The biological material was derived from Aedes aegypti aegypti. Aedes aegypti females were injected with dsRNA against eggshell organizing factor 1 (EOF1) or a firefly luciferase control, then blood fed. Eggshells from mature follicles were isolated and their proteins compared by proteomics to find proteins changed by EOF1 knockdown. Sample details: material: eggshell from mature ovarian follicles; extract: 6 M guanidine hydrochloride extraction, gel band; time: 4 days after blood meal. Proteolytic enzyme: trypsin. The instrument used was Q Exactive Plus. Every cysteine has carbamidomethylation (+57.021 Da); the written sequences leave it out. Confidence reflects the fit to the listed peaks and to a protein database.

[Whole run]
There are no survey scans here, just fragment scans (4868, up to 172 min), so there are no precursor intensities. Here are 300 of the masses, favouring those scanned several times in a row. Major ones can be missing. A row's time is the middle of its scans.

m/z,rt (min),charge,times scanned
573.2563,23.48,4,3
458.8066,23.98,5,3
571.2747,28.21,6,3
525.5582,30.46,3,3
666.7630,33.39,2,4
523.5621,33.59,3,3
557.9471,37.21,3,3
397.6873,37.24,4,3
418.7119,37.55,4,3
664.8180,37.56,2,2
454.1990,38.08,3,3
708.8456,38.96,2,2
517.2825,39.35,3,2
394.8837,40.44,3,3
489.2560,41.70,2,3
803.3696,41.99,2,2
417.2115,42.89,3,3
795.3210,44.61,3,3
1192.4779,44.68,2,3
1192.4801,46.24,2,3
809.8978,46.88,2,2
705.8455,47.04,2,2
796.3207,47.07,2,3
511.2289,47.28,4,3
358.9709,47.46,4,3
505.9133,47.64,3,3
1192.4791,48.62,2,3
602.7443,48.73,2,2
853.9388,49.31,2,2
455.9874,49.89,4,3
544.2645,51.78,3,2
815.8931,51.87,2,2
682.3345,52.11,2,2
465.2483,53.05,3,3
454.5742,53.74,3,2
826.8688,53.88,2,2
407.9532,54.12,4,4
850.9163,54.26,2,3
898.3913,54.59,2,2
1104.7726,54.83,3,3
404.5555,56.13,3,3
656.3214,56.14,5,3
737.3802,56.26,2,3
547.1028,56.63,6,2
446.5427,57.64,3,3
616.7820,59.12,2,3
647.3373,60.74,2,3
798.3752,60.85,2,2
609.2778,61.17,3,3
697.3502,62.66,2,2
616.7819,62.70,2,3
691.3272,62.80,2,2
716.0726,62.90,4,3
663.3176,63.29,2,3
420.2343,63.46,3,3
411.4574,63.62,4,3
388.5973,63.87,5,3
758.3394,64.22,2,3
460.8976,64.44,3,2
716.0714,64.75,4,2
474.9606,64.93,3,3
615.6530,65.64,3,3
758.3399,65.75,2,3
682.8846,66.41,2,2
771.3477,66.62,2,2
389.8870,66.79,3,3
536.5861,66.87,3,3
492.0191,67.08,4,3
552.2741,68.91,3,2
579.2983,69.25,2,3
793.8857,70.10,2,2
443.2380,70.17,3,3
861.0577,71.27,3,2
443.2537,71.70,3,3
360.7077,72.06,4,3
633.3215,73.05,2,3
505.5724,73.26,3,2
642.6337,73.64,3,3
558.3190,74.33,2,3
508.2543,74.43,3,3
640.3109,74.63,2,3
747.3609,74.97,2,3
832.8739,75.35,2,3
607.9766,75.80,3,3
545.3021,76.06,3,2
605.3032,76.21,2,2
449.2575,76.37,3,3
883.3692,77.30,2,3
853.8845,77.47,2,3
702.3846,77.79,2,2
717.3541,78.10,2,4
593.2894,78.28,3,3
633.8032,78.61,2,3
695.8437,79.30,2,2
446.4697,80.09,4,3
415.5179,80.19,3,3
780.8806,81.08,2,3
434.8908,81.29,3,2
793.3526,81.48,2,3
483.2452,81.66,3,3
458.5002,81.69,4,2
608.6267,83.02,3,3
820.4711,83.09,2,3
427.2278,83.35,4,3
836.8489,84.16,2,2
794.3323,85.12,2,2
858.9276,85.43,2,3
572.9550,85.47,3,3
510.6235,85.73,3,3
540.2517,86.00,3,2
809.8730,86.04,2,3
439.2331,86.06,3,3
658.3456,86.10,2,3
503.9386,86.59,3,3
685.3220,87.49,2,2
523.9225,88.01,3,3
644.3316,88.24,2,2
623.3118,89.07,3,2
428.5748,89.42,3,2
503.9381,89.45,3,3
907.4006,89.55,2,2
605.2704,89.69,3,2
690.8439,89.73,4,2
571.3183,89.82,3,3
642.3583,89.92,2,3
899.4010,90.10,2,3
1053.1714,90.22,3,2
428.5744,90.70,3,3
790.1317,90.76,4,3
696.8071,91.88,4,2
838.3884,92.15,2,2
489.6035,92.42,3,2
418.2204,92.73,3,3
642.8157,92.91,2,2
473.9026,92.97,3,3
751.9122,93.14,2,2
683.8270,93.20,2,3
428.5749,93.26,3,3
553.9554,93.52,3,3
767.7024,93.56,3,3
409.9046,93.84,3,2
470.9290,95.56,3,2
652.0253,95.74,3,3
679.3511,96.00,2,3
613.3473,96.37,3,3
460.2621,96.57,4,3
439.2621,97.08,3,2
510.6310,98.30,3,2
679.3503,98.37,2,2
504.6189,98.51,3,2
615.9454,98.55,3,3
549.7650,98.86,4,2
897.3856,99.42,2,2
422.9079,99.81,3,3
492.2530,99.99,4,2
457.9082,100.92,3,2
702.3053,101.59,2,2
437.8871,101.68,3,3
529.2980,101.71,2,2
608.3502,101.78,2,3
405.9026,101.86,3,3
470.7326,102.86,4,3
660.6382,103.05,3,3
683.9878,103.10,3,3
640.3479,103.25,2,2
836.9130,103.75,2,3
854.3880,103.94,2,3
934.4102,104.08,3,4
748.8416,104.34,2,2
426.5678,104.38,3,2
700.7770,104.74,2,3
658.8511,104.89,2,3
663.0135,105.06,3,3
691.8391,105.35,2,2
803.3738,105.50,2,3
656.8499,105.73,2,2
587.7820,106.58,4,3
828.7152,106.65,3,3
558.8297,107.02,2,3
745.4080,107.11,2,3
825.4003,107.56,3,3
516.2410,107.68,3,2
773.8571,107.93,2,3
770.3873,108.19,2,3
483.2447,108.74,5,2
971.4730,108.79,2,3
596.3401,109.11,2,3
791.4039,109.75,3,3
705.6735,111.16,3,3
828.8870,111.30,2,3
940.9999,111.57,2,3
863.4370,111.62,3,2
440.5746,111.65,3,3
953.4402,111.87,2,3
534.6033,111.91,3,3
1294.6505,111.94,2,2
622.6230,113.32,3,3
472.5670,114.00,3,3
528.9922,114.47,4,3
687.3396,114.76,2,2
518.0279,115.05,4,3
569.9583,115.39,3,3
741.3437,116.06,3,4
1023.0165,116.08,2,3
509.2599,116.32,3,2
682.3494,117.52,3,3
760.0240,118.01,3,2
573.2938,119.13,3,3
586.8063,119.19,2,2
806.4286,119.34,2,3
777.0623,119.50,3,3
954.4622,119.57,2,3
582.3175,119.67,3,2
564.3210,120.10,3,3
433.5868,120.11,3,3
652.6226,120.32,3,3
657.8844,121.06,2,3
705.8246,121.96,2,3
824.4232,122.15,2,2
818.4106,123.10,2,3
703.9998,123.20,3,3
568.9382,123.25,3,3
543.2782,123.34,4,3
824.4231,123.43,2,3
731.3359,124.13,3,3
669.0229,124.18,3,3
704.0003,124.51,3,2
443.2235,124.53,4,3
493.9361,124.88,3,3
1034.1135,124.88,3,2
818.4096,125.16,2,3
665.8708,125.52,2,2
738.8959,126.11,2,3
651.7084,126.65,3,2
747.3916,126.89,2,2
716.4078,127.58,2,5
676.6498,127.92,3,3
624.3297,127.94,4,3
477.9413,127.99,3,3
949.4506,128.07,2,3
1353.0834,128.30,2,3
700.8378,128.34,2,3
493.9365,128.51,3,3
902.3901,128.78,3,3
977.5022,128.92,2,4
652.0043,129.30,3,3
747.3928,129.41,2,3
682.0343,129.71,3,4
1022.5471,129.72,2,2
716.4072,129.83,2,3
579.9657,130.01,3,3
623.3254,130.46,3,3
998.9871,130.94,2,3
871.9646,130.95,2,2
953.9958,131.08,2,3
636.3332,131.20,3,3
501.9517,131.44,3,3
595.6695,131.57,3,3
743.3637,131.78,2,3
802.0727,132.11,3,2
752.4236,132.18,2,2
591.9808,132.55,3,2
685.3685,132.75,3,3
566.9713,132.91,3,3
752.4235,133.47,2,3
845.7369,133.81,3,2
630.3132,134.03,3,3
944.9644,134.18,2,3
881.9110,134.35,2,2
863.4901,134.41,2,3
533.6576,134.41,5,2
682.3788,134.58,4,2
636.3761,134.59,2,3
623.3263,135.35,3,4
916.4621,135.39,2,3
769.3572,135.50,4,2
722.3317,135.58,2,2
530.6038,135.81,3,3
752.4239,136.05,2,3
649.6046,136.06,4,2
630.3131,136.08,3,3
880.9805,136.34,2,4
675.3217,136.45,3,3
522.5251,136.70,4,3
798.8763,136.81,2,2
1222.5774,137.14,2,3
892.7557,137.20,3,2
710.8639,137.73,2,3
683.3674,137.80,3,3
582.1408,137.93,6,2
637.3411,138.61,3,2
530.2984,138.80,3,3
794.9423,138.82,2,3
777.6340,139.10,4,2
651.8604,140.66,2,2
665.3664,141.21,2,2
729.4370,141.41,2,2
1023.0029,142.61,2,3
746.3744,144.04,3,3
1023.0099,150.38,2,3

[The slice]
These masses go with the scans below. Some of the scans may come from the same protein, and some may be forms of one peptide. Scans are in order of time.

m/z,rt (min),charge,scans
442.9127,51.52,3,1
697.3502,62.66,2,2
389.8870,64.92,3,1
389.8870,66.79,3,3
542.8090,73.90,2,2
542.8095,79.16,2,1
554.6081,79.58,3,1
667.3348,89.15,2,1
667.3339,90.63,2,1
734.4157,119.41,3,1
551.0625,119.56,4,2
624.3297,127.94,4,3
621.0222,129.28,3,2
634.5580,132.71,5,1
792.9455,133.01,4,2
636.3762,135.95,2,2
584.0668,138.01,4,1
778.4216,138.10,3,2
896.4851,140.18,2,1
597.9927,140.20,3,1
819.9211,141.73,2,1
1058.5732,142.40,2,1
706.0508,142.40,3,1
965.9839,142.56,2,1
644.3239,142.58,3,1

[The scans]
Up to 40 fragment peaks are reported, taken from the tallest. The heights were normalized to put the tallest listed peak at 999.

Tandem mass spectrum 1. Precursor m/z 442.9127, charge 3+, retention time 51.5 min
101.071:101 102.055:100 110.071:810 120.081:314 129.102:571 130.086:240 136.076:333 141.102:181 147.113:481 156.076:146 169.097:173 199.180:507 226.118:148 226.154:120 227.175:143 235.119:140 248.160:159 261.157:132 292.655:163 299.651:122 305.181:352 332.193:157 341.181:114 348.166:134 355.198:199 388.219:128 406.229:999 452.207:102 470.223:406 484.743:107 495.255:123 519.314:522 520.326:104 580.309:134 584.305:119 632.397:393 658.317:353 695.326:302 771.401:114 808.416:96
Sequences that fit:
  DPKEPQLITGTK: 99%
Peaks accounted for:
Q immonium: 101.071
E immonium: 102.055
y(1)-H2O+: 129.102
y(1)-NH3+: 130.086
y(1)+: 147.113
internal-LI-CO: 199.180
internal-PQ: 226.118
internal-PK: 226.154
internal-LI: 227.175
y(2)+: 248.160
y(3)+: 305.181
b(3)+: 341.181
internal-PKE: 355.198
y(4)-H2O+: 388.219
y(4)+: 406.229
b(4)+: 470.223
y(5)+: 519.314
internal-PKEPQ: 580.309
y(6)+: 632.397
b(7)+: 808.416

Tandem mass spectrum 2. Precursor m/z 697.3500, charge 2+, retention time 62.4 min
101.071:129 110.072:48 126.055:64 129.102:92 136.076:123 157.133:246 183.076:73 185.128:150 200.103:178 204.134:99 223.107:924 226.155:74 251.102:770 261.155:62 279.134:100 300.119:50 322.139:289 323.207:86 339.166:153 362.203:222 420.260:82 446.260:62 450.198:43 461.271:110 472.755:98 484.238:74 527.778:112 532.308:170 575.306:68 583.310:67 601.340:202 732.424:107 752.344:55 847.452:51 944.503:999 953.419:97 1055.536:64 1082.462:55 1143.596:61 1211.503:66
Sequences that fit:
  SYAQPDSIAVTGGK: 99%
Peaks accounted for:
Q immonium: 101.071
y(1)-H2O+: 129.102
Y immonium: 136.076
internal-IA-CO: 157.133
internal-IA: 185.128
internal-AQ: 200.103
y(2)+: 204.134
a(2)+: 223.107
b(2)+: 251.102
y(3)+: 261.155
internal-PDS: 300.119
b(3)+: 322.139
y(4)+: 362.203
b(4)+: 450.198
y(5)+: 461.271
y(10)++: 472.755
internal-PDSIA: 484.238
y(11)-H2O++: 527.778
y(6)+: 532.308
internal-PDSIAV: 583.310
y(8)+: 732.424
y(9)+: 847.452
y(10)+: 944.503
y(11)-NH3+: 1055.536
y(12)+: 1143.596

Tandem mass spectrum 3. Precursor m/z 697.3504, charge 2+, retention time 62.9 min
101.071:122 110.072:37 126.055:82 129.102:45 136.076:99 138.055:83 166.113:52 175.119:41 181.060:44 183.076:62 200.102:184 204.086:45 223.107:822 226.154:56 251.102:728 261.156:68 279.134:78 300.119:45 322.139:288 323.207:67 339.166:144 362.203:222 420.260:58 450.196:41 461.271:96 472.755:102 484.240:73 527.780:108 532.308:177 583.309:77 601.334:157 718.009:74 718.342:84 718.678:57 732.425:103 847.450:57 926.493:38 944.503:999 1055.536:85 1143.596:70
Same precursor as scan 2. The peaks in common include scan 2's y(4)+, y(5)+, y(6)+, y(8)+, y(9)+, y(10)+, y(10)++ and y(12)+.
Sequences that fit:
  SYAQPDSIAVTGGK: 99%
Peaks accounted for:
Q immonium: 101.071
y(1)-H2O+: 129.102
Y immonium: 136.076
internal-AQ: 200.102
a(2)+: 223.107
b(2)+: 251.102
y(3)+: 261.156
internal-PDS: 300.119
b(3)+: 322.139
y(4)+: 362.203
b(4)+: 450.196
y(5)+: 461.271
y(10)++: 472.755
internal-PDSIA: 484.240
y(11)-H2O++: 527.780
y(6)+: 532.308
internal-PDSIAV: 583.309
y(8)+: 732.425
y(9)+: 847.450
y(10)-H2O+: 926.493
y(10)+: 944.503
y(11)-NH3+: 1055.536
y(12)+: 1143.596

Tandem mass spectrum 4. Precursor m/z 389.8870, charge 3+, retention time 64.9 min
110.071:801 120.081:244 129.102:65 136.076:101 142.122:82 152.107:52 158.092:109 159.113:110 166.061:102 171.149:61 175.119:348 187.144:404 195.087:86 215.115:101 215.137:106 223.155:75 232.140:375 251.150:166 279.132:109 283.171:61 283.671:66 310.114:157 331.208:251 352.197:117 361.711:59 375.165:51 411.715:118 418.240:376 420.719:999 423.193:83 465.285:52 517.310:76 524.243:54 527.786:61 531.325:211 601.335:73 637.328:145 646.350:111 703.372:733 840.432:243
Sequences that fit:
  LTIHGDLSVGR: 99%
Peaks accounted for:
H immonium: 110.071
y(1)-NH3+: 158.092
y(1)+: 175.119
a(2)+: 187.144
internal-HG: 195.087
y(2)-NH3+: 215.115
b(2)+: 215.137
internal-IH-CO: 223.155
y(2)+: 232.140
internal-IH: 251.150
internal-HGD: 310.114
y(3)+: 331.208
internal-TIH: 352.197
y(8)-H2O++: 411.715
y(4)+: 418.240
y(8)++: 420.719
b(4)+: 465.285
y(10)++: 527.786
y(5)+: 531.325
b(6)+: 637.328
y(6)+: 646.350
y(7)+: 703.372
y(8)+: 840.432

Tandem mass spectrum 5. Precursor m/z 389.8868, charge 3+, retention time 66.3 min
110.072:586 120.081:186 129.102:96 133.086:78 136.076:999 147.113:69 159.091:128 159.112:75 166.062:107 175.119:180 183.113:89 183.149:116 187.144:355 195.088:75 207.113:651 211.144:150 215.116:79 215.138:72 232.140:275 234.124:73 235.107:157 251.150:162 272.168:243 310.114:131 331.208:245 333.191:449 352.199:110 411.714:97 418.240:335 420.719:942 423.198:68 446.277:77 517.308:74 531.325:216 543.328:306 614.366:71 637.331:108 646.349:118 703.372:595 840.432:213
Same precursor as scan 4. Shared peaks include that scan's y(2)+, y(3)+, y(4)+, y(5)+, y(6)+, y(7)+, y(8)+ and y(8)++.
Sequences that fit:
  LTIHGDLSVGR: 99%
Peaks accounted for:
H immonium: 110.072
y(1)+: 175.119
a(2)+: 187.144
internal-HG: 195.088
y(2)-NH3+: 215.116
b(2)+: 215.138
y(2)+: 232.140
internal-IH: 251.150
internal-HGD: 310.114
y(3)+: 331.208
internal-TIH: 352.199
y(8)-H2O++: 411.714
y(4)+: 418.240
y(8)++: 420.719
internal-IHGD: 423.198
y(5)+: 531.325
b(6)+: 637.331
y(6)+: 646.349
y(7)+: 703.372
y(8)+: 840.432

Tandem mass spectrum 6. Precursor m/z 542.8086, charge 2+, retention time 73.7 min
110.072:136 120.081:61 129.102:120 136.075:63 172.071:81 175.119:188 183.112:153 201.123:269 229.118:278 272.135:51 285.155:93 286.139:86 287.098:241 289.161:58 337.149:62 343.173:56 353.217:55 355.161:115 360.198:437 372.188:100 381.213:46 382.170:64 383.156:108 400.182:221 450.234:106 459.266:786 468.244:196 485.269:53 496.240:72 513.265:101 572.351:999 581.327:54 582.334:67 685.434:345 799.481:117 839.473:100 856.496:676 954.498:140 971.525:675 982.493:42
Sequences that fit:
  IDGNLLVANR: 99%
Peaks accounted for:
internal-GN: 172.071
y(1)+: 175.119
a(2)+: 201.123
b(2)+: 229.118
y(2)-NH3+: 272.135
internal-GNL: 285.155
b(3)+: 286.139
internal-DGN: 287.098
y(2)+: 289.161
y(3)-NH3+: 343.173
y(3)+: 360.198
a(4)+: 372.188
b(4)-H2O+: 382.170
b(4)-NH3+: 383.156
b(4)+: 400.182
y(4)+: 459.266
a(5)+: 485.269
b(5)-NH3+: 496.240
b(5)+: 513.265
y(5)+: 572.351
y(6)+: 685.434
y(7)+: 799.481
y(8)-NH3+: 839.473
y(8)+: 856.496
y(9)-NH3+: 954.498
y(9)+: 971.525

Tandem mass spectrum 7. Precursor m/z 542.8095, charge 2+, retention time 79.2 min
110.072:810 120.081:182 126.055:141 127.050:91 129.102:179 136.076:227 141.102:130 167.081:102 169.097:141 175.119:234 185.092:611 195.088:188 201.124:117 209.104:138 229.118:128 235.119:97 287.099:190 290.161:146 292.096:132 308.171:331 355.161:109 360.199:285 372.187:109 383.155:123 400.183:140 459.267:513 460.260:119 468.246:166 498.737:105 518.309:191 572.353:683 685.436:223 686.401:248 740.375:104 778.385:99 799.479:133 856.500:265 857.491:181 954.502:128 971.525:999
Same precursor as scan 6, but 6 min later. Shared peaks include that scan's y(1)+, y(3)+, y(4)+, y(5)+, y(6)+, y(7)+, y(8)+ and y(9)+.
Sequences that fit:
  IDGNLLVANR: 99%
Peaks accounted for:
y(1)+: 175.119
a(2)+: 201.124
b(2)+: 229.118
internal-DGN: 287.099
y(3)+: 360.199
a(4)+: 372.187
b(4)-NH3+: 383.155
b(4)+: 400.183
y(4)+: 459.267
y(5)+: 572.353
y(6)+: 685.436
y(7)+: 799.479
y(8)+: 856.500
y(9)-NH3+: 954.502
y(9)+: 971.525

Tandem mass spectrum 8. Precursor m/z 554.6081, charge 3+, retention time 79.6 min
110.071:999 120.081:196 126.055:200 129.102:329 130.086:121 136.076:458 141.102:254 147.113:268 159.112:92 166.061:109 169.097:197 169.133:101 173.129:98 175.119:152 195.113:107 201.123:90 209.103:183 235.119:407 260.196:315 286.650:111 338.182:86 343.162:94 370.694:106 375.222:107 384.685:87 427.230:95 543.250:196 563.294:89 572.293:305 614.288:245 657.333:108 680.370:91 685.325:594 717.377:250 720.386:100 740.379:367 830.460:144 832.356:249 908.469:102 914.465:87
Sequences that fit:
  GDRVDAAM(ox)INDIDLK: 99%
Peaks accounted for:
y(1)-H2O+: 129.102
y(1)-NH3+: 130.086
y(1)+: 147.113
y(2)+: 260.196
b(7)++: 343.162
y(3)+: 375.222
b(5)+: 543.250
b(6)+: 614.288
a(7)+: 657.333
b(7)+: 685.325
y(6)+: 717.377
y(7)+: 830.460
b(8)+: 832.356

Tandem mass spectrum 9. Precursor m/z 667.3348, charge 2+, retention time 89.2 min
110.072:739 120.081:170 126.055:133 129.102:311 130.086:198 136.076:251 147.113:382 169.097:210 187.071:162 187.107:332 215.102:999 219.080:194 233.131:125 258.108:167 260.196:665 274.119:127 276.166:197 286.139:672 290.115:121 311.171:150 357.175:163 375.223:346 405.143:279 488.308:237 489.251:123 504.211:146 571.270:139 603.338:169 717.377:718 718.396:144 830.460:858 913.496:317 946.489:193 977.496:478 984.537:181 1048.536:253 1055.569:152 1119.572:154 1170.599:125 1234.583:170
Relative to scan 8, this peptide measures about 328.15 Da lighter. The peaks in common include that scan's y(1)+, y(2)+, y(3)+, y(6)+ and y(7)+. Shifted by that mass: that scan's b(5)+ to 215.102 (b(2)+ here), b(6)+ to 286.139 (b(3)+ here), b(7)+ to 357.175 (b(4)+ here), b(8)+ to 504.211 (b(5)+ here).
Sequences that fit:
  VDAAM(ox)INDIDLK: 99%
Peaks accounted for:
y(1)-H2O+: 129.102
y(1)-NH3+: 130.086
y(1)+: 147.113
internal-DA: 187.071
a(2)+: 187.107
b(2)+: 215.102
internal-AM(ox): 219.080
internal-DAA: 258.108
y(2)+: 260.196
b(3)+: 286.139
internal-AAM(ox): 290.115
b(4)+: 357.175
y(3)+: 375.223
internal-DAAM(ox): 405.143
y(4)+: 488.308
y(8)++: 489.251
b(5)+: 504.211
y(5)+: 603.338
y(6)+: 717.377
y(7)+: 830.460
y(8)-CH4SO+: 913.496
y(8)+: 977.496
y(9)-CH4SO+: 984.537
y(9)+: 1048.536
y(10)-CH4SO+: 1055.569
y(10)+: 1119.572
y(11)-CH4SO+: 1170.599

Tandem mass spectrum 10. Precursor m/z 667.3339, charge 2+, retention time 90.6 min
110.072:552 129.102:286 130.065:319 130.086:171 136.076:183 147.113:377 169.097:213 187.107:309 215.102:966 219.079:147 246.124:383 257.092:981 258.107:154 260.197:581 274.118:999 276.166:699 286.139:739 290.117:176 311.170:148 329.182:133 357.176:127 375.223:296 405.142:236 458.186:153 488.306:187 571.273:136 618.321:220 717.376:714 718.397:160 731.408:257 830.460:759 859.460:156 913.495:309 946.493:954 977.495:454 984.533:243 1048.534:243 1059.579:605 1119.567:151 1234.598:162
Same precursor as scan 9. Shared peaks include that scan's y(2)+, y(3)+, y(4)+, y(6)+, y(7)+, y(8)+, y(9)+ and y(10)+.
Sequences that fit:
  VDAAM(ox)INDIDLK: 99%
Peaks accounted for:
y(1)-H2O+: 129.102
y(1)-NH3+: 130.086
y(1)+: 147.113
a(2)+: 187.107
b(2)+: 215.102
internal-AM(ox): 219.079
internal-DAA: 258.107
y(2)+: 260.197
b(3)+: 286.139
internal-AAM(ox): 290.117
a(4)+: 329.182
b(4)+: 357.176
y(3)+: 375.223
internal-DAAM(ox): 405.142
internal-NDID: 458.186
y(4)+: 488.306
y(6)+: 717.376
y(7)+: 830.460
y(8)-CH4SO+: 913.495
y(8)+: 977.495
y(9)-CH4SO+: 984.533
y(9)+: 1048.534
y(10)+: 1119.567
y(11)+: 1234.598

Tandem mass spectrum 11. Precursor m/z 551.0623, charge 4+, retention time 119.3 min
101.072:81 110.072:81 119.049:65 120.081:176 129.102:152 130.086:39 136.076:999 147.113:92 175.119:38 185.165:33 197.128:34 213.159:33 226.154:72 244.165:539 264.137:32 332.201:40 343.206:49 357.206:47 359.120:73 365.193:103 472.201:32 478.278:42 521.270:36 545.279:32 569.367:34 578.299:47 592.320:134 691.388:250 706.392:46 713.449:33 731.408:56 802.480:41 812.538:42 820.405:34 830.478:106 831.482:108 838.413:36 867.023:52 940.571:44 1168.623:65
Sequences that fit:
  INHINVVDDQLQVLLKDPK: 99%
Peaks accounted for:
Q immonium: 101.072
H immonium: 110.072
y(1)-H2O+: 129.102
y(1)-NH3+: 130.086
y(1)+: 147.113
y(2)-H2O+: 226.154
y(2)+: 244.165
internal-DDQ: 359.120
b(3)+: 365.193
internal-DDQL: 472.201
b(4)+: 478.278
b(5)+: 592.320
b(6)+: 691.388
y(12)++: 706.392
y(6)+: 713.449

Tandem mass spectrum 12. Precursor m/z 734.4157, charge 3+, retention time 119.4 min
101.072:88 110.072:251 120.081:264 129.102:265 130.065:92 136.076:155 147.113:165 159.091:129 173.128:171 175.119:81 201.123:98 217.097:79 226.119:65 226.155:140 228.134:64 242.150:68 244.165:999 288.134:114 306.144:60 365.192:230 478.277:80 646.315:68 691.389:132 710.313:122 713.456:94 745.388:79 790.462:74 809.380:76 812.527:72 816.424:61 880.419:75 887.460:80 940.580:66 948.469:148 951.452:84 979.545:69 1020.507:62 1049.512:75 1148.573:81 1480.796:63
Same neutral mass as scan 11, at another charge and at about the same time. Shared peaks include that scan's b(3)+, b(4)+, b(6)+, y(1)+, y(2)+ and y(6)+.
Sequences that fit:
  INHINVVDDQLQVLLKDPK: 99%
Peaks accounted for:
Q immonium: 101.072
H immonium: 110.072
y(1)-H2O+: 129.102
y(1)+: 147.113
y(2)-H2O+: 226.155
b(2)+: 228.134
internal-QL: 242.150
y(2)+: 244.165
b(3)+: 365.192
b(4)+: 478.277
b(6)+: 691.389
y(6)+: 713.456
b(7)+: 790.462
y(7)+: 812.527
b(8)-H2O+: 887.460
y(8)+: 940.580
b(17)++: 979.545
b(9)+: 1020.507
b(10)+: 1148.573

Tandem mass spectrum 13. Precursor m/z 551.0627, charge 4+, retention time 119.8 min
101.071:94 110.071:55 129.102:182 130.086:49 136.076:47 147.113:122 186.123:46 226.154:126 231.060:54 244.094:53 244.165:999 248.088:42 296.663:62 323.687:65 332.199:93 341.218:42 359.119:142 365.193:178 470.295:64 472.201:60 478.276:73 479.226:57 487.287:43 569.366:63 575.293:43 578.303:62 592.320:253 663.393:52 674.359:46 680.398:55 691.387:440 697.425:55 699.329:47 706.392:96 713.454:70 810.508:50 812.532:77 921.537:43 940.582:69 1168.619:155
Same precursor as scan 11. Shared peaks include scan 11's b(3)+, b(4)+, b(5)+, b(6)+, y(1)+, y(2)+, y(6)+ and y(12)++.
Sequences that fit:
  INHINVVDDQLQVLLKDPK: 99%
Peaks accounted for:
Q immonium: 101.071
H immonium: 110.071
y(1)-H2O+: 129.102
y(1)-NH3+: 130.086
y(1)+: 147.113
y(2)-H2O+: 226.154
internal-DD: 231.060
internal-DQ: 244.094
y(2)+: 244.165
b(5)++: 296.663
internal-LQV: 341.218
internal-DDQ: 359.119
b(3)+: 365.193
internal-LLKD: 470.295
internal-DDQL: 472.201
b(4)+: 478.276
y(4)+: 487.287
b(5)-NH3+: 575.293
b(5)+: 592.320
a(6)+: 663.393
b(6)-NH3+: 674.359
b(6)+: 691.387
y(12)++: 706.392
y(6)+: 713.454
y(8)+: 940.582

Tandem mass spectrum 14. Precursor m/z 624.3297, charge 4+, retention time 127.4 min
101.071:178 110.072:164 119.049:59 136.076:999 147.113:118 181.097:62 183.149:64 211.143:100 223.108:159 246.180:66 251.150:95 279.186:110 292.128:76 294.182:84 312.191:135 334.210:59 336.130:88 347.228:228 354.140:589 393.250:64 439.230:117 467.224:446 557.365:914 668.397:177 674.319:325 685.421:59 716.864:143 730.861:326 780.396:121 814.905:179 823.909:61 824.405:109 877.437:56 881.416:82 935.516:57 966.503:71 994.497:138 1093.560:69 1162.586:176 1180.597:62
Sequences that fit:
  SEHLPEAIFHEGIVSYQPITVK: 99%
Peaks accounted for:
Q immonium: 101.071
H immonium: 110.072
Y immonium: 136.076
y(1)+: 147.113
internal-LP-CO: 183.149
internal-LP: 211.143
y(2)+: 246.180
internal-HL: 251.150
y(5)++: 279.186
internal-YQ: 292.128
internal-PIT-H2O: 294.182
internal-PIT: 312.191
y(6)-H2O++: 334.210
b(3)-H2O+: 336.130
y(3)+: 347.228
b(3)+: 354.140
a(4)+: 439.230
b(4)+: 467.224
y(5)+: 557.365
y(6)-NH3+: 668.397
b(12)++: 674.319
y(6)+: 685.421
b(13)++: 730.861
b(14)++: 780.396
b(15)-H2O++: 814.905
b(15)++: 823.909
b(15)++ isotope: 824.405
b(8)+: 877.437
y(8)+: 935.516

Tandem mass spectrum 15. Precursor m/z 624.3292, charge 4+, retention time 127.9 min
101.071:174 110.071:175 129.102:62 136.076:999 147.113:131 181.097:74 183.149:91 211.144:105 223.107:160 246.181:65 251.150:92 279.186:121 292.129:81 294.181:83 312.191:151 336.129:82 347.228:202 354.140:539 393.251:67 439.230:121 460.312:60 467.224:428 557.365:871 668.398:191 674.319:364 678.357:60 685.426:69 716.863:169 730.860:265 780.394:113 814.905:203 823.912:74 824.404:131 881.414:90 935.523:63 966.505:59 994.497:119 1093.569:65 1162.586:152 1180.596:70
The same precursor as scan 14. Recurring here: scan 14's b(15)++, y(1)+, y(2)+, y(3)+, y(5)+, y(5)++, y(6)+ and y(8)+.
Sequences that fit:
  SEHLPEAIFHEGIVSYQPITVK: 99%
Peaks accounted for:
Q immonium: 101.071
H immonium: 110.071
y(1)-H2O+: 129.102
Y immonium: 136.076
y(1)+: 147.113
internal-LP-CO: 183.149
internal-LP: 211.144
y(2)+: 246.181
internal-HL: 251.150
y(5)++: 279.186
internal-YQ: 292.129
internal-PIT-H2O: 294.181
internal-PIT: 312.191
b(3)-H2O+: 336.129
y(3)+: 347.228
b(3)+: 354.140
a(4)+: 439.230
y(4)+: 460.312
b(4)+: 467.224
y(5)+: 557.365
y(6)-NH3+: 668.398
b(12)++: 674.319
y(6)+: 685.426
b(13)++: 730.860
b(14)++: 780.394
b(15)-H2O++: 814.905
b(15)++: 823.912
y(8)+: 935.523

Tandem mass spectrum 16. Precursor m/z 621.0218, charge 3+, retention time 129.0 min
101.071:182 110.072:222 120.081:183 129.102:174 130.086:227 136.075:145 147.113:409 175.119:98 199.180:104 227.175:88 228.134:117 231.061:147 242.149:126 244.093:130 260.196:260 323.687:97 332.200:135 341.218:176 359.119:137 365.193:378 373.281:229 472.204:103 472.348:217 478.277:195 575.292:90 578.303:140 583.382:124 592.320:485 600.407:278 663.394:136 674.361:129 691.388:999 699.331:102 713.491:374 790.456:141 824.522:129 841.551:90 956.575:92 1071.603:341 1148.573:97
Relative to scan 11, the neutral mass is about 340.18 Da lighter. Shared peaks include that scan's b(3)+, b(4)+, b(5)+, b(6)+ and y(1)+. Shifted by that mass: that scan's y(6)+ to 373.281 (y(3)+ here).
Sequences that fit:
  INHINVVDDQLQVLLK: 99%
Peaks accounted for:
Q immonium: 101.071
H immonium: 110.072
y(1)-H2O+: 129.102
y(1)-NH3+: 130.086
y(1)+: 147.113
internal-LL-CO: 199.180
internal-LL: 227.175
b(2)+: 228.134
internal-DD: 231.061
internal-QL: 242.149
internal-DQ: 244.093
y(2)+: 260.196
internal-LQV: 341.218
internal-DDQ: 359.119
b(3)+: 365.193
y(3)+: 373.281
internal-DDQL: 472.204
y(4)+: 472.348
b(4)+: 478.277
b(5)-NH3+: 575.292
y(5)-NH3+: 583.382
b(5)+: 592.320
y(5)+: 600.407
a(6)+: 663.394
b(6)-NH3+: 674.361
b(6)+: 691.388
y(6)+: 713.491
b(7)+: 790.456
y(7)-NH3+: 824.522
y(7)+: 841.551
y(8)+: 956.575
y(9)+: 1071.603
b(10)+: 1148.573

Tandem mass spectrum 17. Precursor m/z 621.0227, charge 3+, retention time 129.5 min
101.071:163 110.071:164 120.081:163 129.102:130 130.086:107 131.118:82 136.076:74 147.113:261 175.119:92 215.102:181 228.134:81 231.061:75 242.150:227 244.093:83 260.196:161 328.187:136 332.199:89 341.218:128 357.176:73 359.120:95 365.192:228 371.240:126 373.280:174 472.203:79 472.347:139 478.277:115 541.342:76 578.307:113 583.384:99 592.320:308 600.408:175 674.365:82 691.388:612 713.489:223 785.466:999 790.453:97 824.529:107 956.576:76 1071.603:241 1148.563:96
The same precursor as scan 16. Recurring here: that scan's y(1)+, y(2)+, y(3)+, y(4)+, y(5)+, y(6)+, y(8)+ and y(9)+.
Sequences that fit:
  INHINVVDDQLQVLLK: 99%
Peaks accounted for:
Q immonium: 101.071
H immonium: 110.071
y(1)-H2O+: 129.102
y(1)-NH3+: 130.086
y(1)+: 147.113
b(2)+: 228.134
internal-DD: 231.061
internal-QL: 242.150
internal-DQ: 244.093
y(2)+: 260.196
internal-LQV: 341.218
internal-DQL: 357.176
internal-DDQ: 359.120
b(3)+: 365.192
y(3)+: 373.280
internal-DDQL: 472.203
y(4)+: 472.347
b(4)+: 478.277
y(5)-NH3+: 583.384
b(5)+: 592.320
y(5)+: 600.408
b(6)-NH3+: 674.365
b(6)+: 691.388
y(6)+: 713.489
b(7)+: 790.453
y(7)-NH3+: 824.529
y(8)+: 956.576
y(9)+: 1071.603
b(10)+: 1148.563
Likely interfering peptide: VDLQPFGIPVR (2+), giving y(1)+ 175.119, b(2)+ 215.102, b(3)+ 328.187, y(3)+ 371.240, y(5)+ 541.342, y(7)+ 785.466

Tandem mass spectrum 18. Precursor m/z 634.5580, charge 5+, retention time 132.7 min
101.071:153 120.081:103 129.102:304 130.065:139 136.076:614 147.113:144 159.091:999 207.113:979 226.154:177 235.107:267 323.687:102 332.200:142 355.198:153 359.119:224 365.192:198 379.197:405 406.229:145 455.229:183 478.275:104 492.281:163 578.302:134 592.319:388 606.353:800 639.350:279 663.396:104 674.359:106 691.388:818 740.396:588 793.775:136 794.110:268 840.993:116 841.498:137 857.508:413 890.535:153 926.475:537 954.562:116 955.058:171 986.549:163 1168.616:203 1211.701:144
Against scan 12, this peptide measures about 967.53 Da heavier. Recurring here: scan 12's b(3)+, b(4)+, b(6)+ and y(1)+. Shifted by that mass: scan 12's y(2)+ to 1211.701 (y(11)+ here).
Sequences that fit:
  INHINVVDDQLQVLLKDPKEPQLITGTK: 90%
Peaks accounted for:
Q immonium: 101.071
y(1)-H2O+: 129.102
y(1)+: 147.113
internal-PKE: 355.198
internal-DDQ: 359.119
b(3)+: 365.192
y(4)+: 406.229
b(4)+: 478.275
b(5)+: 592.319
y(11)++: 606.353
a(6)+: 663.396
b(6)-NH3+: 674.359
b(6)+: 691.388
y(21)+++: 793.775
y(21)+++ isotope: 794.110
y(15)++: 840.993
y(15)++ isotope: 841.498
y(8)+: 857.508
y(16)++: 890.535
y(17)++: 954.562
y(17)++ isotope: 955.058
y(9)+: 986.549
y(11)+: 1211.701

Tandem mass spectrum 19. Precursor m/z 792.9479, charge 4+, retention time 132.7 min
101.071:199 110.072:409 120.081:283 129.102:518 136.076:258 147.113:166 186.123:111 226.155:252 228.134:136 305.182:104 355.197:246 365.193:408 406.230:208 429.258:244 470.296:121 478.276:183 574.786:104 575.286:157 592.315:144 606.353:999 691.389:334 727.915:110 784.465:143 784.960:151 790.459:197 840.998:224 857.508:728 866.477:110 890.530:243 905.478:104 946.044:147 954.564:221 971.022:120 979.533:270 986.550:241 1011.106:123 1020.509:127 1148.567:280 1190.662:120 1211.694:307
The same neutral mass as scan 18, at another charge and at about the same time. Shared peaks include scan 18's y(4)+, y(8)+, y(9)+, y(11)+, y(11)++, y(15)++, y(16)++ and y(17)++.
Sequences that fit:
  INHINVVDDQLQVLLKDPKEPQLITGTK: 99%
Peaks accounted for:
Q immonium: 101.071
H immonium: 110.072
y(1)-H2O+: 129.102
y(1)+: 147.113
internal-PK: 226.155
b(2)+: 228.134
y(3)+: 305.182
internal-PKE: 355.197
b(3)+: 365.193
y(4)+: 406.230
y(8)++: 429.258
internal-LLKD: 470.296
b(4)+: 478.276
b(10)++: 574.786
b(5)+: 592.315
y(11)++: 606.353
b(6)+: 691.389
y(13)++: 727.915
y(14)++: 784.465
y(14)++ isotope: 784.960
b(7)+: 790.459
y(15)++: 840.998
y(8)+: 857.508
y(16)++: 890.530
b(8)+: 905.478
y(17)-NH3++: 946.044
y(17)++: 954.564
b(17)-NH3++: 971.022
b(17)++: 979.533
y(9)+: 986.550
y(18)++: 1011.106
b(9)+: 1020.509
b(10)+: 1148.567
y(11)+: 1211.694

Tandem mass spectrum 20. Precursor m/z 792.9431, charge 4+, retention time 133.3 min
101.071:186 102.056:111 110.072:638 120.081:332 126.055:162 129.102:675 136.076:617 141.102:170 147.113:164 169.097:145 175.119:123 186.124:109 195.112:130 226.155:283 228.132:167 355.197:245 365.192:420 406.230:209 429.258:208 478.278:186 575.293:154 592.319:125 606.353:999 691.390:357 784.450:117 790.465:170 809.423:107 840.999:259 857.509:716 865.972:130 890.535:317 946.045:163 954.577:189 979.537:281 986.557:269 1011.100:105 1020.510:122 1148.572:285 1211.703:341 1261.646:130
Same neutral mass as scan 18, at another charge. Recurring here: that scan's y(4)+, y(8)+, y(9)+, y(11)+, y(11)++, y(15)++, y(16)++ and y(17)++.
Sequences that fit:
  INHINVVDDQLQVLLKDPKEPQLITGTK: 99%
Peaks accounted for:
Q immonium: 101.071
E immonium: 102.056
H immonium: 110.072
y(1)-H2O+: 129.102
y(1)+: 147.113
internal-PK: 226.155
b(2)+: 228.132
internal-PKE: 355.197
b(3)+: 365.192
y(4)+: 406.230
y(8)++: 429.258
b(4)+: 478.278
b(5)-NH3+: 575.293
b(5)+: 592.319
y(11)++: 606.353
b(6)+: 691.390
y(14)++: 784.450
b(7)+: 790.465
y(15)++: 840.999
y(8)+: 857.509
y(16)++: 890.535
y(17)-NH3++: 946.045
y(17)++: 954.577
b(17)++: 979.537
y(9)+: 986.557
y(18)++: 1011.100
b(9)+: 1020.510
b(10)+: 1148.572
y(11)+: 1211.703
b(11)+: 1261.646

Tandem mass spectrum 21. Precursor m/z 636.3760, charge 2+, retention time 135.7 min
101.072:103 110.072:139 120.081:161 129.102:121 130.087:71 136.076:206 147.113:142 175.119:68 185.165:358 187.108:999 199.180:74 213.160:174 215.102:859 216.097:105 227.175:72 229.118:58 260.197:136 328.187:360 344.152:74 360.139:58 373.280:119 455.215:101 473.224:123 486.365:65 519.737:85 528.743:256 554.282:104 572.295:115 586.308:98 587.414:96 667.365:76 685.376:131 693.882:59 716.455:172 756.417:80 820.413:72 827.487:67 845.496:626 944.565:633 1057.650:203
Sequences that fit:
  DVIVEETLILK: 99%
Peaks accounted for:
y(1)-H2O+: 129.102
y(1)-NH3+: 130.087
y(1)+: 147.113
internal-VI-CO: 185.165
a(2)+: 187.108
internal-LI-CO: 199.180
internal-VI: 213.160
b(2)+: 215.102
internal-LI: 227.175
internal-VE: 229.118
y(2)+: 260.197
b(3)+: 328.187
internal-EET: 360.139
y(3)+: 373.280
internal-EETL: 473.224
y(4)+: 486.365
y(5)+: 587.414
y(6)+: 716.455
y(7)-H2O+: 827.487
y(7)+: 845.496
y(8)+: 944.565
y(9)+: 1057.650

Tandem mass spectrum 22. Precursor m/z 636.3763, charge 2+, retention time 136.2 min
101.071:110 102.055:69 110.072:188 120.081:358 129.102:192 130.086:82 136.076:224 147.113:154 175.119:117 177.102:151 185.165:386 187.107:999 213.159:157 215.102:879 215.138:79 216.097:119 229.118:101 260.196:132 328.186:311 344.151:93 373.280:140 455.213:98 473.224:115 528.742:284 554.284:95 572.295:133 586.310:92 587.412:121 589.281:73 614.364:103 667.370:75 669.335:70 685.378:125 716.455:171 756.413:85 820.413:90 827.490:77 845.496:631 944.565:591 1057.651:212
The same precursor as scan 21. Shared peaks include scan 21's y(1)+, y(2)+, y(3)+, y(5)+, y(6)+, y(7)+, y(8)+ and y(9)+.
Sequences that fit:
  DVIVEETLILK: 99%
Peaks accounted for:
E immonium: 102.055
y(1)-H2O+: 129.102
y(1)-NH3+: 130.086
y(1)+: 147.113
internal-VI-CO: 185.165
a(2)+: 187.107
internal-VI: 213.159
b(2)+: 215.102
internal-TL: 215.138
internal-VE: 229.118
y(2)+: 260.196
b(3)+: 328.186
y(3)+: 373.280
internal-EETL: 473.224
y(5)+: 587.412
y(6)+: 716.455
y(7)-H2O+: 827.490
y(7)+: 845.496
y(8)+: 944.565
y(9)+: 1057.651

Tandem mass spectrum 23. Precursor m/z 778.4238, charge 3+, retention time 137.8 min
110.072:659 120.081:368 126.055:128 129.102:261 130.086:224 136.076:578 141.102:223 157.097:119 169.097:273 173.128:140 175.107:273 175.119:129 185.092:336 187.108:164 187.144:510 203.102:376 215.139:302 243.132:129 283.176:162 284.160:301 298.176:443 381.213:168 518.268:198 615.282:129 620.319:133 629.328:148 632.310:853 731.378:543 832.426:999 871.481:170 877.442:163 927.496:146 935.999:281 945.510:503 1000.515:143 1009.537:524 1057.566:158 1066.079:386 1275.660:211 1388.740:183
Sequences that fit:
  TTLFEERPLSTLLTVNTNQR: 90%
Peaks accounted for:
F immonium: 120.081
a(2)+: 175.107
y(1)+: 175.119
b(2)-H2O+: 185.092
internal-TL-CO: 187.144
b(2)+: 203.102
internal-TL: 215.139
b(3)-H2O+: 298.176
y(4)+: 518.268
y(5)-NH3+: 615.282
b(11)-H2O++: 629.328
y(5)+: 632.310
y(6)+: 731.378
y(7)+: 832.426
y(15)++: 871.481
b(7)+: 877.442
y(8)-H2O+: 927.496
y(16)++: 935.999
y(8)+: 945.510
y(17)++: 1009.537
y(18)-NH3++: 1057.566
y(18)++: 1066.079
b(11)+: 1275.660
b(12)+: 1388.740

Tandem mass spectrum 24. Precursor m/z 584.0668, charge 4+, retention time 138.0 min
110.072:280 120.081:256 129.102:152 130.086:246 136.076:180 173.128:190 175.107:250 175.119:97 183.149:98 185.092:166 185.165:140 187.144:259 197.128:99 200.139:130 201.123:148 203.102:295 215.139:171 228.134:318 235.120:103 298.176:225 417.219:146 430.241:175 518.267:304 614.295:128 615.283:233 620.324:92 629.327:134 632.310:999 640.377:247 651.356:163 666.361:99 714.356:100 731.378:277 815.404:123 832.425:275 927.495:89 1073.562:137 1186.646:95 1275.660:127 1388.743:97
Same neutral mass as scan 23, in a different charge state and at about the same time. The peaks in common include that scan's b(2)+, b(11)+, b(12)+, y(1)+, y(4)+, y(5)+, y(6)+ and y(7)+.
Sequences that fit:
  TTLFEERPLSTLLTVNTNQR: 90%
Peaks accounted for:
F immonium: 120.081
internal-LS-CO: 173.128
a(2)+: 175.107
y(1)+: 175.119
b(2)-H2O+: 185.092
internal-TL-CO: 187.144
internal-TL-H2O: 197.128
internal-LS: 201.123
b(2)+: 203.102
internal-TL: 215.139
b(3)-H2O+: 298.176
y(3)+: 417.219
y(4)+: 518.267
y(5)-H2O+: 614.295
y(5)-NH3+: 615.283
b(11)-H2O++: 629.327
y(5)+: 632.310
y(6)-NH3+: 714.356
y(6)+: 731.378
y(7)-NH3+: 815.404
y(7)+: 832.425
y(8)-H2O+: 927.495
b(11)+: 1275.660
b(12)+: 1388.743

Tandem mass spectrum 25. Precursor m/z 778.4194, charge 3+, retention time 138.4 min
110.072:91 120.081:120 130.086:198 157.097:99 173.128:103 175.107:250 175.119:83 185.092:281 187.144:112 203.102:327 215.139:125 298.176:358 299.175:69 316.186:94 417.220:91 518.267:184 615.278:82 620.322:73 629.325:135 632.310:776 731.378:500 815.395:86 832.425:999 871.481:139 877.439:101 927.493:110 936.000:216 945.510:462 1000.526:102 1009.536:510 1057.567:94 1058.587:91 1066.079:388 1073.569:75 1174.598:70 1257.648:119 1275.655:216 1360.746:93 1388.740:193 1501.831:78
The same neutral mass as scan 24, in a different charge state and at about the same time. Shared peaks include scan 24's b(11)+, b(12)+, y(1)+, y(3)+, y(4)+, y(5)+, y(6)+ and y(7)+.
Sequences that fit:
  TTLFEERPLSTLLTVNTNQR: 99%
Peaks accounted for:
F immonium: 120.081
a(2)+: 175.107
y(1)+: 175.119
b(2)-H2O+: 185.092
internal-TL-CO: 187.144
b(2)+: 203.102
internal-TL: 215.139
b(3)-H2O+: 298.176
b(3)+: 316.186
y(3)+: 417.220
y(4)+: 518.267
y(5)-NH3+: 615.278
b(11)-H2O++: 629.325
y(5)+: 632.310
y(6)+: 731.378
y(7)-NH3+: 815.395
y(7)+: 832.425
y(15)++: 871.481
b(7)+: 877.439
y(8)-H2O+: 927.493
y(16)++: 936.000
y(8)+: 945.510
y(17)-H2O++: 1000.526
y(17)++: 1009.536
y(18)-NH3++: 1057.567
y(9)+: 1058.587
y(18)++: 1066.079
b(10)+: 1174.598
b(11)-H2O+: 1257.648
b(11)+: 1275.655
a(12)+: 1360.746
b(12)+: 1388.740
b(13)+: 1501.831

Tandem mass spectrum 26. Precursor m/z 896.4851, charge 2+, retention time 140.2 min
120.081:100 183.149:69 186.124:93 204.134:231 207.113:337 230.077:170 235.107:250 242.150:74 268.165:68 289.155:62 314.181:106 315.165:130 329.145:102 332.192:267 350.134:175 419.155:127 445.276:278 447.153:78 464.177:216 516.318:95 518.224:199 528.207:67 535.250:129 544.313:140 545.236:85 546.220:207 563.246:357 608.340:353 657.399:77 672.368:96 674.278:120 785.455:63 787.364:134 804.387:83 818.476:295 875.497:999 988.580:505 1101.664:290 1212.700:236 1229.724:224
Sequences that fit:
  SFDNVQLLGPIYLQGK: 99%
Peaks accounted for:
F immonium: 120.081
y(2)-H2O+: 186.124
y(2)+: 204.134
a(2)+: 207.113
internal-DN: 230.077
b(2)+: 235.107
internal-QL: 242.150
internal-LGP: 268.165
y(3)-H2O+: 314.181
y(3)-NH3+: 315.165
internal-DNV: 329.145
y(3)+: 332.192
b(3)+: 350.134
y(4)+: 445.276
b(4)-NH3+: 447.153
b(4)+: 464.177
a(5)+: 535.250
b(5)-H2O+: 545.236
b(5)-NH3+: 546.220
b(5)+: 563.246
y(5)+: 608.340
internal-PIYLQG: 672.368
b(6)-NH3+: 674.278
b(7)-NH3+: 787.364
b(7)+: 804.387
y(7)+: 818.476
y(8)+: 875.497
y(9)+: 988.580
y(10)+: 1101.664
y(11)-NH3+: 1212.700
y(11)+: 1229.724

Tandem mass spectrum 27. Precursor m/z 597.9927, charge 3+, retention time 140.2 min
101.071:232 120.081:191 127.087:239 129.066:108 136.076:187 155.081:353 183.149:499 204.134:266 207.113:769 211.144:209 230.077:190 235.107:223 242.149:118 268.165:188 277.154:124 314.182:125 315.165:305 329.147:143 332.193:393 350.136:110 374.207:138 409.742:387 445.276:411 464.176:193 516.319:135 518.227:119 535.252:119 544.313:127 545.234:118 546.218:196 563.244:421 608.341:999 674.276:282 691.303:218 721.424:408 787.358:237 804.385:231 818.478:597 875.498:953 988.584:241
Same neutral mass as scan 26, at another charge and at about the same time. Shared peaks include scan 26's b(7)+, y(2)+, y(3)+, y(4)+, y(5)+, y(7)+, y(8)+ and y(9)+.
Sequences that fit:
  SFDNVQLLGPIYLQGK: 99%
Peaks accounted for:
Q immonium: 101.071
F immonium: 120.081
internal-GP-CO: 127.087
Y immonium: 136.076
internal-GP: 155.081
internal-PI-CO: 183.149
y(2)+: 204.134
a(2)+: 207.113
internal-PI: 211.144
internal-DN: 230.077
b(2)+: 235.107
internal-QL: 242.149
internal-LGP: 268.165
internal-IY: 277.154
y(3)-H2O+: 314.182
y(3)-NH3+: 315.165
internal-DNV: 329.147
y(3)+: 332.193
b(3)+: 350.136
internal-PIY: 374.207
y(7)++: 409.742
y(4)+: 445.276
b(4)+: 464.176
a(5)+: 535.252
b(5)-H2O+: 545.234
b(5)-NH3+: 546.218
b(5)+: 563.244
y(5)+: 608.341
b(6)-NH3+: 674.276
b(6)+: 691.303
y(6)+: 721.424
b(7)-NH3+: 787.358
b(7)+: 804.385
y(7)+: 818.478
y(8)+: 875.498
y(9)+: 988.584

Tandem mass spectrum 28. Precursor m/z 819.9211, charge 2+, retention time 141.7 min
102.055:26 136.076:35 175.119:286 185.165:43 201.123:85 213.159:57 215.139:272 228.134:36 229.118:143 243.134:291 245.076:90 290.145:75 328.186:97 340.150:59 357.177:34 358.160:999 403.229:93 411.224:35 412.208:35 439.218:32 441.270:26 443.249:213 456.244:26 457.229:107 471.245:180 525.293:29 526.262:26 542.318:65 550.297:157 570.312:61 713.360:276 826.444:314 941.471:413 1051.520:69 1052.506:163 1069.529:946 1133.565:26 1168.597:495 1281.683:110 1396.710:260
Sequences that fit:
  LEDLVQDIYFLDR: 99%
Peaks accounted for:
E immonium: 102.055
Y immonium: 136.076
y(1)+: 175.119
internal-LV-CO: 185.165
internal-DL-CO: 201.123
internal-LV: 213.159
a(2)+: 215.139
internal-VQ: 228.134
internal-DL: 229.118
b(2)+: 243.134
internal-ED: 245.076
y(2)+: 290.145
internal-DLV: 328.186
b(3)-H2O+: 340.150
internal-QDI: 357.177
b(3)+: 358.160
y(3)+: 403.229
a(4)+: 443.249
internal-DLVQ: 456.244
internal-EDLV: 457.229
b(4)+: 471.245
y(8)-H2O++: 526.262
a(5)+: 542.318
y(4)+: 550.297
b(5)+: 570.312
y(5)+: 713.360
y(6)+: 826.444
y(7)+: 941.471
y(8)-H2O+: 1051.520
y(8)-NH3+: 1052.506
y(8)+: 1069.529
y(9)+: 1168.597
y(10)+: 1281.683
y(11)+: 1396.710

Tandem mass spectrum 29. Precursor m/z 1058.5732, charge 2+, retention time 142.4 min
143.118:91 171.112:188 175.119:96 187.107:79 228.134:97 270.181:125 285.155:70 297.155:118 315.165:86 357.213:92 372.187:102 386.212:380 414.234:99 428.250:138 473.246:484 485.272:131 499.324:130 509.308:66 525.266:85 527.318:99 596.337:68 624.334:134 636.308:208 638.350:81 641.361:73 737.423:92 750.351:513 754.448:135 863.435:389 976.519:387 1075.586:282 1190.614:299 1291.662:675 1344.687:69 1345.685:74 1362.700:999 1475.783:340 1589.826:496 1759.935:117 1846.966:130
Sequences that fit:
  GLVSGLNLATDVLLNYSPNR: 99%
Peaks accounted for:
a(2)+: 143.118
b(2)+: 171.112
y(1)+: 175.119
internal-VS: 187.107
internal-LN: 228.134
b(3)+: 270.181
internal-GLN: 285.155
b(4)+: 357.213
internal-SGLN: 372.187
y(3)+: 386.212
b(5)+: 414.234
y(4)+: 473.246
a(6)+: 499.324
b(6)-H2O+: 509.308
b(6)+: 527.318
b(7)-NH3+: 624.334
y(5)+: 636.308
b(7)+: 641.361
b(8)-NH3+: 737.423
y(6)+: 750.351
b(8)+: 754.448
y(7)+: 863.435
y(8)+: 976.519
y(9)+: 1075.586
y(10)+: 1190.614
y(11)+: 1291.662
y(12)-H2O+: 1344.687
y(12)-H2O+ isotope: 1345.685
y(12)+: 1362.700
y(13)+: 1475.783
y(14)+: 1589.826
y(16)+: 1759.935
y(17)+: 1846.966

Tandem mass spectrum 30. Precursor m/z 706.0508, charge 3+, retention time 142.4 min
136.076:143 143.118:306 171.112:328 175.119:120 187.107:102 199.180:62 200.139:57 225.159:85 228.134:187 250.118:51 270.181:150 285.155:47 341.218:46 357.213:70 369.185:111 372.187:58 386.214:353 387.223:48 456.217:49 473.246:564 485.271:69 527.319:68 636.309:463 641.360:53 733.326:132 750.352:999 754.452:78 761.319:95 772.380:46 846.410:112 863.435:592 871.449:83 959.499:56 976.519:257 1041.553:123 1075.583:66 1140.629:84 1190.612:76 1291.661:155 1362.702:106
Same neutral mass as scan 29, in a different charge state and at about the same time. The peaks in common include that scan's y(5)+, y(6)+, y(7)+, y(8)+, y(9)+, y(10)+, y(11)+ and y(12)+.
Sequences that fit:
  GLVSGLNLATDVLLNYSPNR: 99%
Peaks accounted for:
Y immonium: 136.076
a(2)+: 143.118
b(2)+: 171.112
y(1)+: 175.119
internal-VS: 187.107
internal-LN-CO: 200.139
internal-LN: 228.134
b(3)+: 270.181
internal-GLN: 285.155
internal-LNL: 341.218
b(4)+: 357.213
y(3)-NH3+: 369.185
internal-SGLN: 372.187
y(3)+: 386.214
y(4)-NH3+: 456.217
y(4)+: 473.246
b(6)+: 527.319
y(5)+: 636.309
b(7)+: 641.360
y(6)-NH3+: 733.326
y(6)+: 750.352
b(8)+: 754.452
y(7)-NH3+: 846.410
y(7)+: 863.435
y(8)-NH3+: 959.499
y(8)+: 976.519
b(11)+: 1041.553
y(9)+: 1075.583
b(12)+: 1140.629
y(10)+: 1190.612
y(11)+: 1291.661
y(12)+: 1362.702

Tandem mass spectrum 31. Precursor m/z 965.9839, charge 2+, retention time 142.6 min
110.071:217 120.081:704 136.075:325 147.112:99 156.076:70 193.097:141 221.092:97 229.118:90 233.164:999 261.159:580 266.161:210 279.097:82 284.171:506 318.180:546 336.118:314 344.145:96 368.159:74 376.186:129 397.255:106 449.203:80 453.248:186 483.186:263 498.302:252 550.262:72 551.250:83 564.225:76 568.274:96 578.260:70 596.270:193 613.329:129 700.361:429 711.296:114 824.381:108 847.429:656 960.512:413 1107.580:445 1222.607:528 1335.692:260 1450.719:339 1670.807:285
Sequences that fit:
  LFGYDLDFLFSDTLHK: 99%
Peaks accounted for:
H immonium: 110.071
F immonium: 120.081
Y immonium: 136.075
y(1)+: 147.112
internal-GY-CO: 193.097
internal-GY: 221.092
internal-DL: 229.118
a(2)+: 233.164
b(2)+: 261.159
y(2)-H2O+: 266.161
internal-YD: 279.097
y(2)+: 284.171
b(3)+: 318.180
internal-GYD: 336.118
internal-DLD: 344.145
internal-FGY: 368.159
internal-LDF: 376.186
y(3)+: 397.255
internal-GYDL: 449.203
internal-FGYD: 483.186
y(4)+: 498.302
a(5)+: 568.274
b(5)-H2O+: 578.260
b(5)+: 596.270
y(5)+: 613.329
y(6)+: 700.361
b(7)+: 824.381
y(7)+: 847.429
y(8)+: 960.512
y(9)+: 1107.580
y(10)+: 1222.607
y(11)+: 1335.692
y(12)+: 1450.719
y(14)+: 1670.807

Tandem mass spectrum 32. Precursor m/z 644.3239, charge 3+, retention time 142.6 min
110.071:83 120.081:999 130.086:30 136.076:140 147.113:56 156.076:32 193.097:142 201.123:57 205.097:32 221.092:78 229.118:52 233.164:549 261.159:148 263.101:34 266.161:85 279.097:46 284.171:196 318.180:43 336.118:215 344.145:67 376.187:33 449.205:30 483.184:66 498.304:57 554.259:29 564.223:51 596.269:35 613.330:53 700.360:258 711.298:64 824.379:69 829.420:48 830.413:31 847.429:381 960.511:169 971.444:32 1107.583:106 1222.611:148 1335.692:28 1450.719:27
Same neutral mass as scan 31, at another charge and at about the same time. The peaks in common include scan 31's y(5)+, y(6)+, y(7)+, y(8)+, y(9)+, y(10)+, y(11)+ and y(12)+.
Sequences that fit:
  LFGYDLDFLFSDTLHK: 99%
Peaks accounted for:
H immonium: 110.071
F immonium: 120.081
y(1)-NH3+: 130.086
Y immonium: 136.076
y(1)+: 147.113
internal-GY-CO: 193.097
internal-DL-CO: 201.123
internal-FG: 205.097
internal-GY: 221.092
internal-DL: 229.118
a(2)+: 233.164
b(2)+: 261.159
internal-DF: 263.101
y(2)-H2O+: 266.161
internal-YD: 279.097
y(2)+: 284.171
b(3)+: 318.180
internal-GYD: 336.118
internal-DLD: 344.145
internal-LDF: 376.187
internal-GYDL: 449.205
internal-FGYD: 483.184
y(4)+: 498.304
b(5)+: 596.269
y(5)+: 613.330
y(6)+: 700.360
b(7)+: 824.379
y(7)-H2O+: 829.420
y(7)+: 847.429
y(8)+: 960.511
b(8)+: 971.444
y(9)+: 1107.583
y(10)+: 1222.611
y(11)+: 1335.692
y(12)+: 1450.719

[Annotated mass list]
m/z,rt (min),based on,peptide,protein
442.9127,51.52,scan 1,DPKEPQLITGTK,Closca (A0A1S4EXE0)
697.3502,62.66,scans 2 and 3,SYAQPDSIAVTGGK,Closca (A0A1S4EXE0)
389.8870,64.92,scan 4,LTIHGDLSVGR,Closca (A0A1S4EXE0)
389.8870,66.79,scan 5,LTIHGDLSVGR,Closca (A0A1S4EXE0)
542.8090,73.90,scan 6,IDGNLLVANR,Closca (A0A1S4EXE0)
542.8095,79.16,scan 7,IDGNLLVANR,Closca (A0A1S4EXE0)
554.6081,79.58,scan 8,GDRVDAAM(ox)INDIDLK,Closca (A0A1S4EXE0)
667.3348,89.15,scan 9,VDAAM(ox)INDIDLK,Closca (A0A1S4EXE0)
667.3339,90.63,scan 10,VDAAM(ox)INDIDLK,Closca (A0A1S4EXE0)
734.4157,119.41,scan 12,INHINVVDDQLQVLLKDPK,Closca (A0A1S4EXE0)
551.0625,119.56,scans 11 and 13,INHINVVDDQLQVLLKDPK,Closca (A0A1S4EXE0)
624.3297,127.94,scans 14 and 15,SEHLPEAIFHEGIVSYQPITVK,Closca (A0A1S4EXE0)
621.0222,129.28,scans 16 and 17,INHINVVDDQLQVLLK,Closca (A0A1S4EXE0)
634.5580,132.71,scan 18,INHINVVDDQLQVLLKDPKEPQLITGTK,Closca (A0A1S4EXE0)
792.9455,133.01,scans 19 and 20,INHINVVDDQLQVLLKDPKEPQLITGTK,Closca (A0A1S4EXE0)
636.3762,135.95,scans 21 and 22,DVIVEETLILK,Closca (A0A1S4EXE0)
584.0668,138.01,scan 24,TTLFEERPLSTLLTVNTNQR,Closca (A0A1S4EXE0)
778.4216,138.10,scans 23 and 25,TTLFEERPLSTLLTVNTNQR,Closca (A0A1S4EXE0)
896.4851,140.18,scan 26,SFDNVQLLGPIYLQGK,Closca (A0A1S4EXE0)
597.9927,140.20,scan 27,SFDNVQLLGPIYLQGK,Closca (A0A1S4EXE0)
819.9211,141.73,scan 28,LEDLVQDIYFLDR,Closca (A0A1S4EXE0)
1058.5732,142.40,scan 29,GLVSGLNLATDVLLNYSPNR,Closca (A0A1S4EXE0)
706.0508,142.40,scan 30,GLVSGLNLATDVLLNYSPNR,Closca (A0A1S4EXE0)
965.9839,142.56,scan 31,LFGYDLDFLFSDTLHK,Closca (A0A1S4EXE0)
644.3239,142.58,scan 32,LFGYDLDFLFSDTLHK,Closca (A0A1S4EXE0)

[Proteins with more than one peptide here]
- Scans 1, 2, 3, 4, 5, 6, 7, 8, 9, 10, 11, 12, 13, 14, 15, 16, 17, 18, 19, 20, 21, 22, 23, 24, 25, 26, 27, 28, 29, 30, 31 and 32: 16 peptides of Closca (5567452, A0A1S4EXE0). These scans cover residues 900-943, 1062-1076, 1109-1128, 1140-1150, 1159-1188, 1224-1234, 1294-1348 and 1356-1365 of its 2132 residues.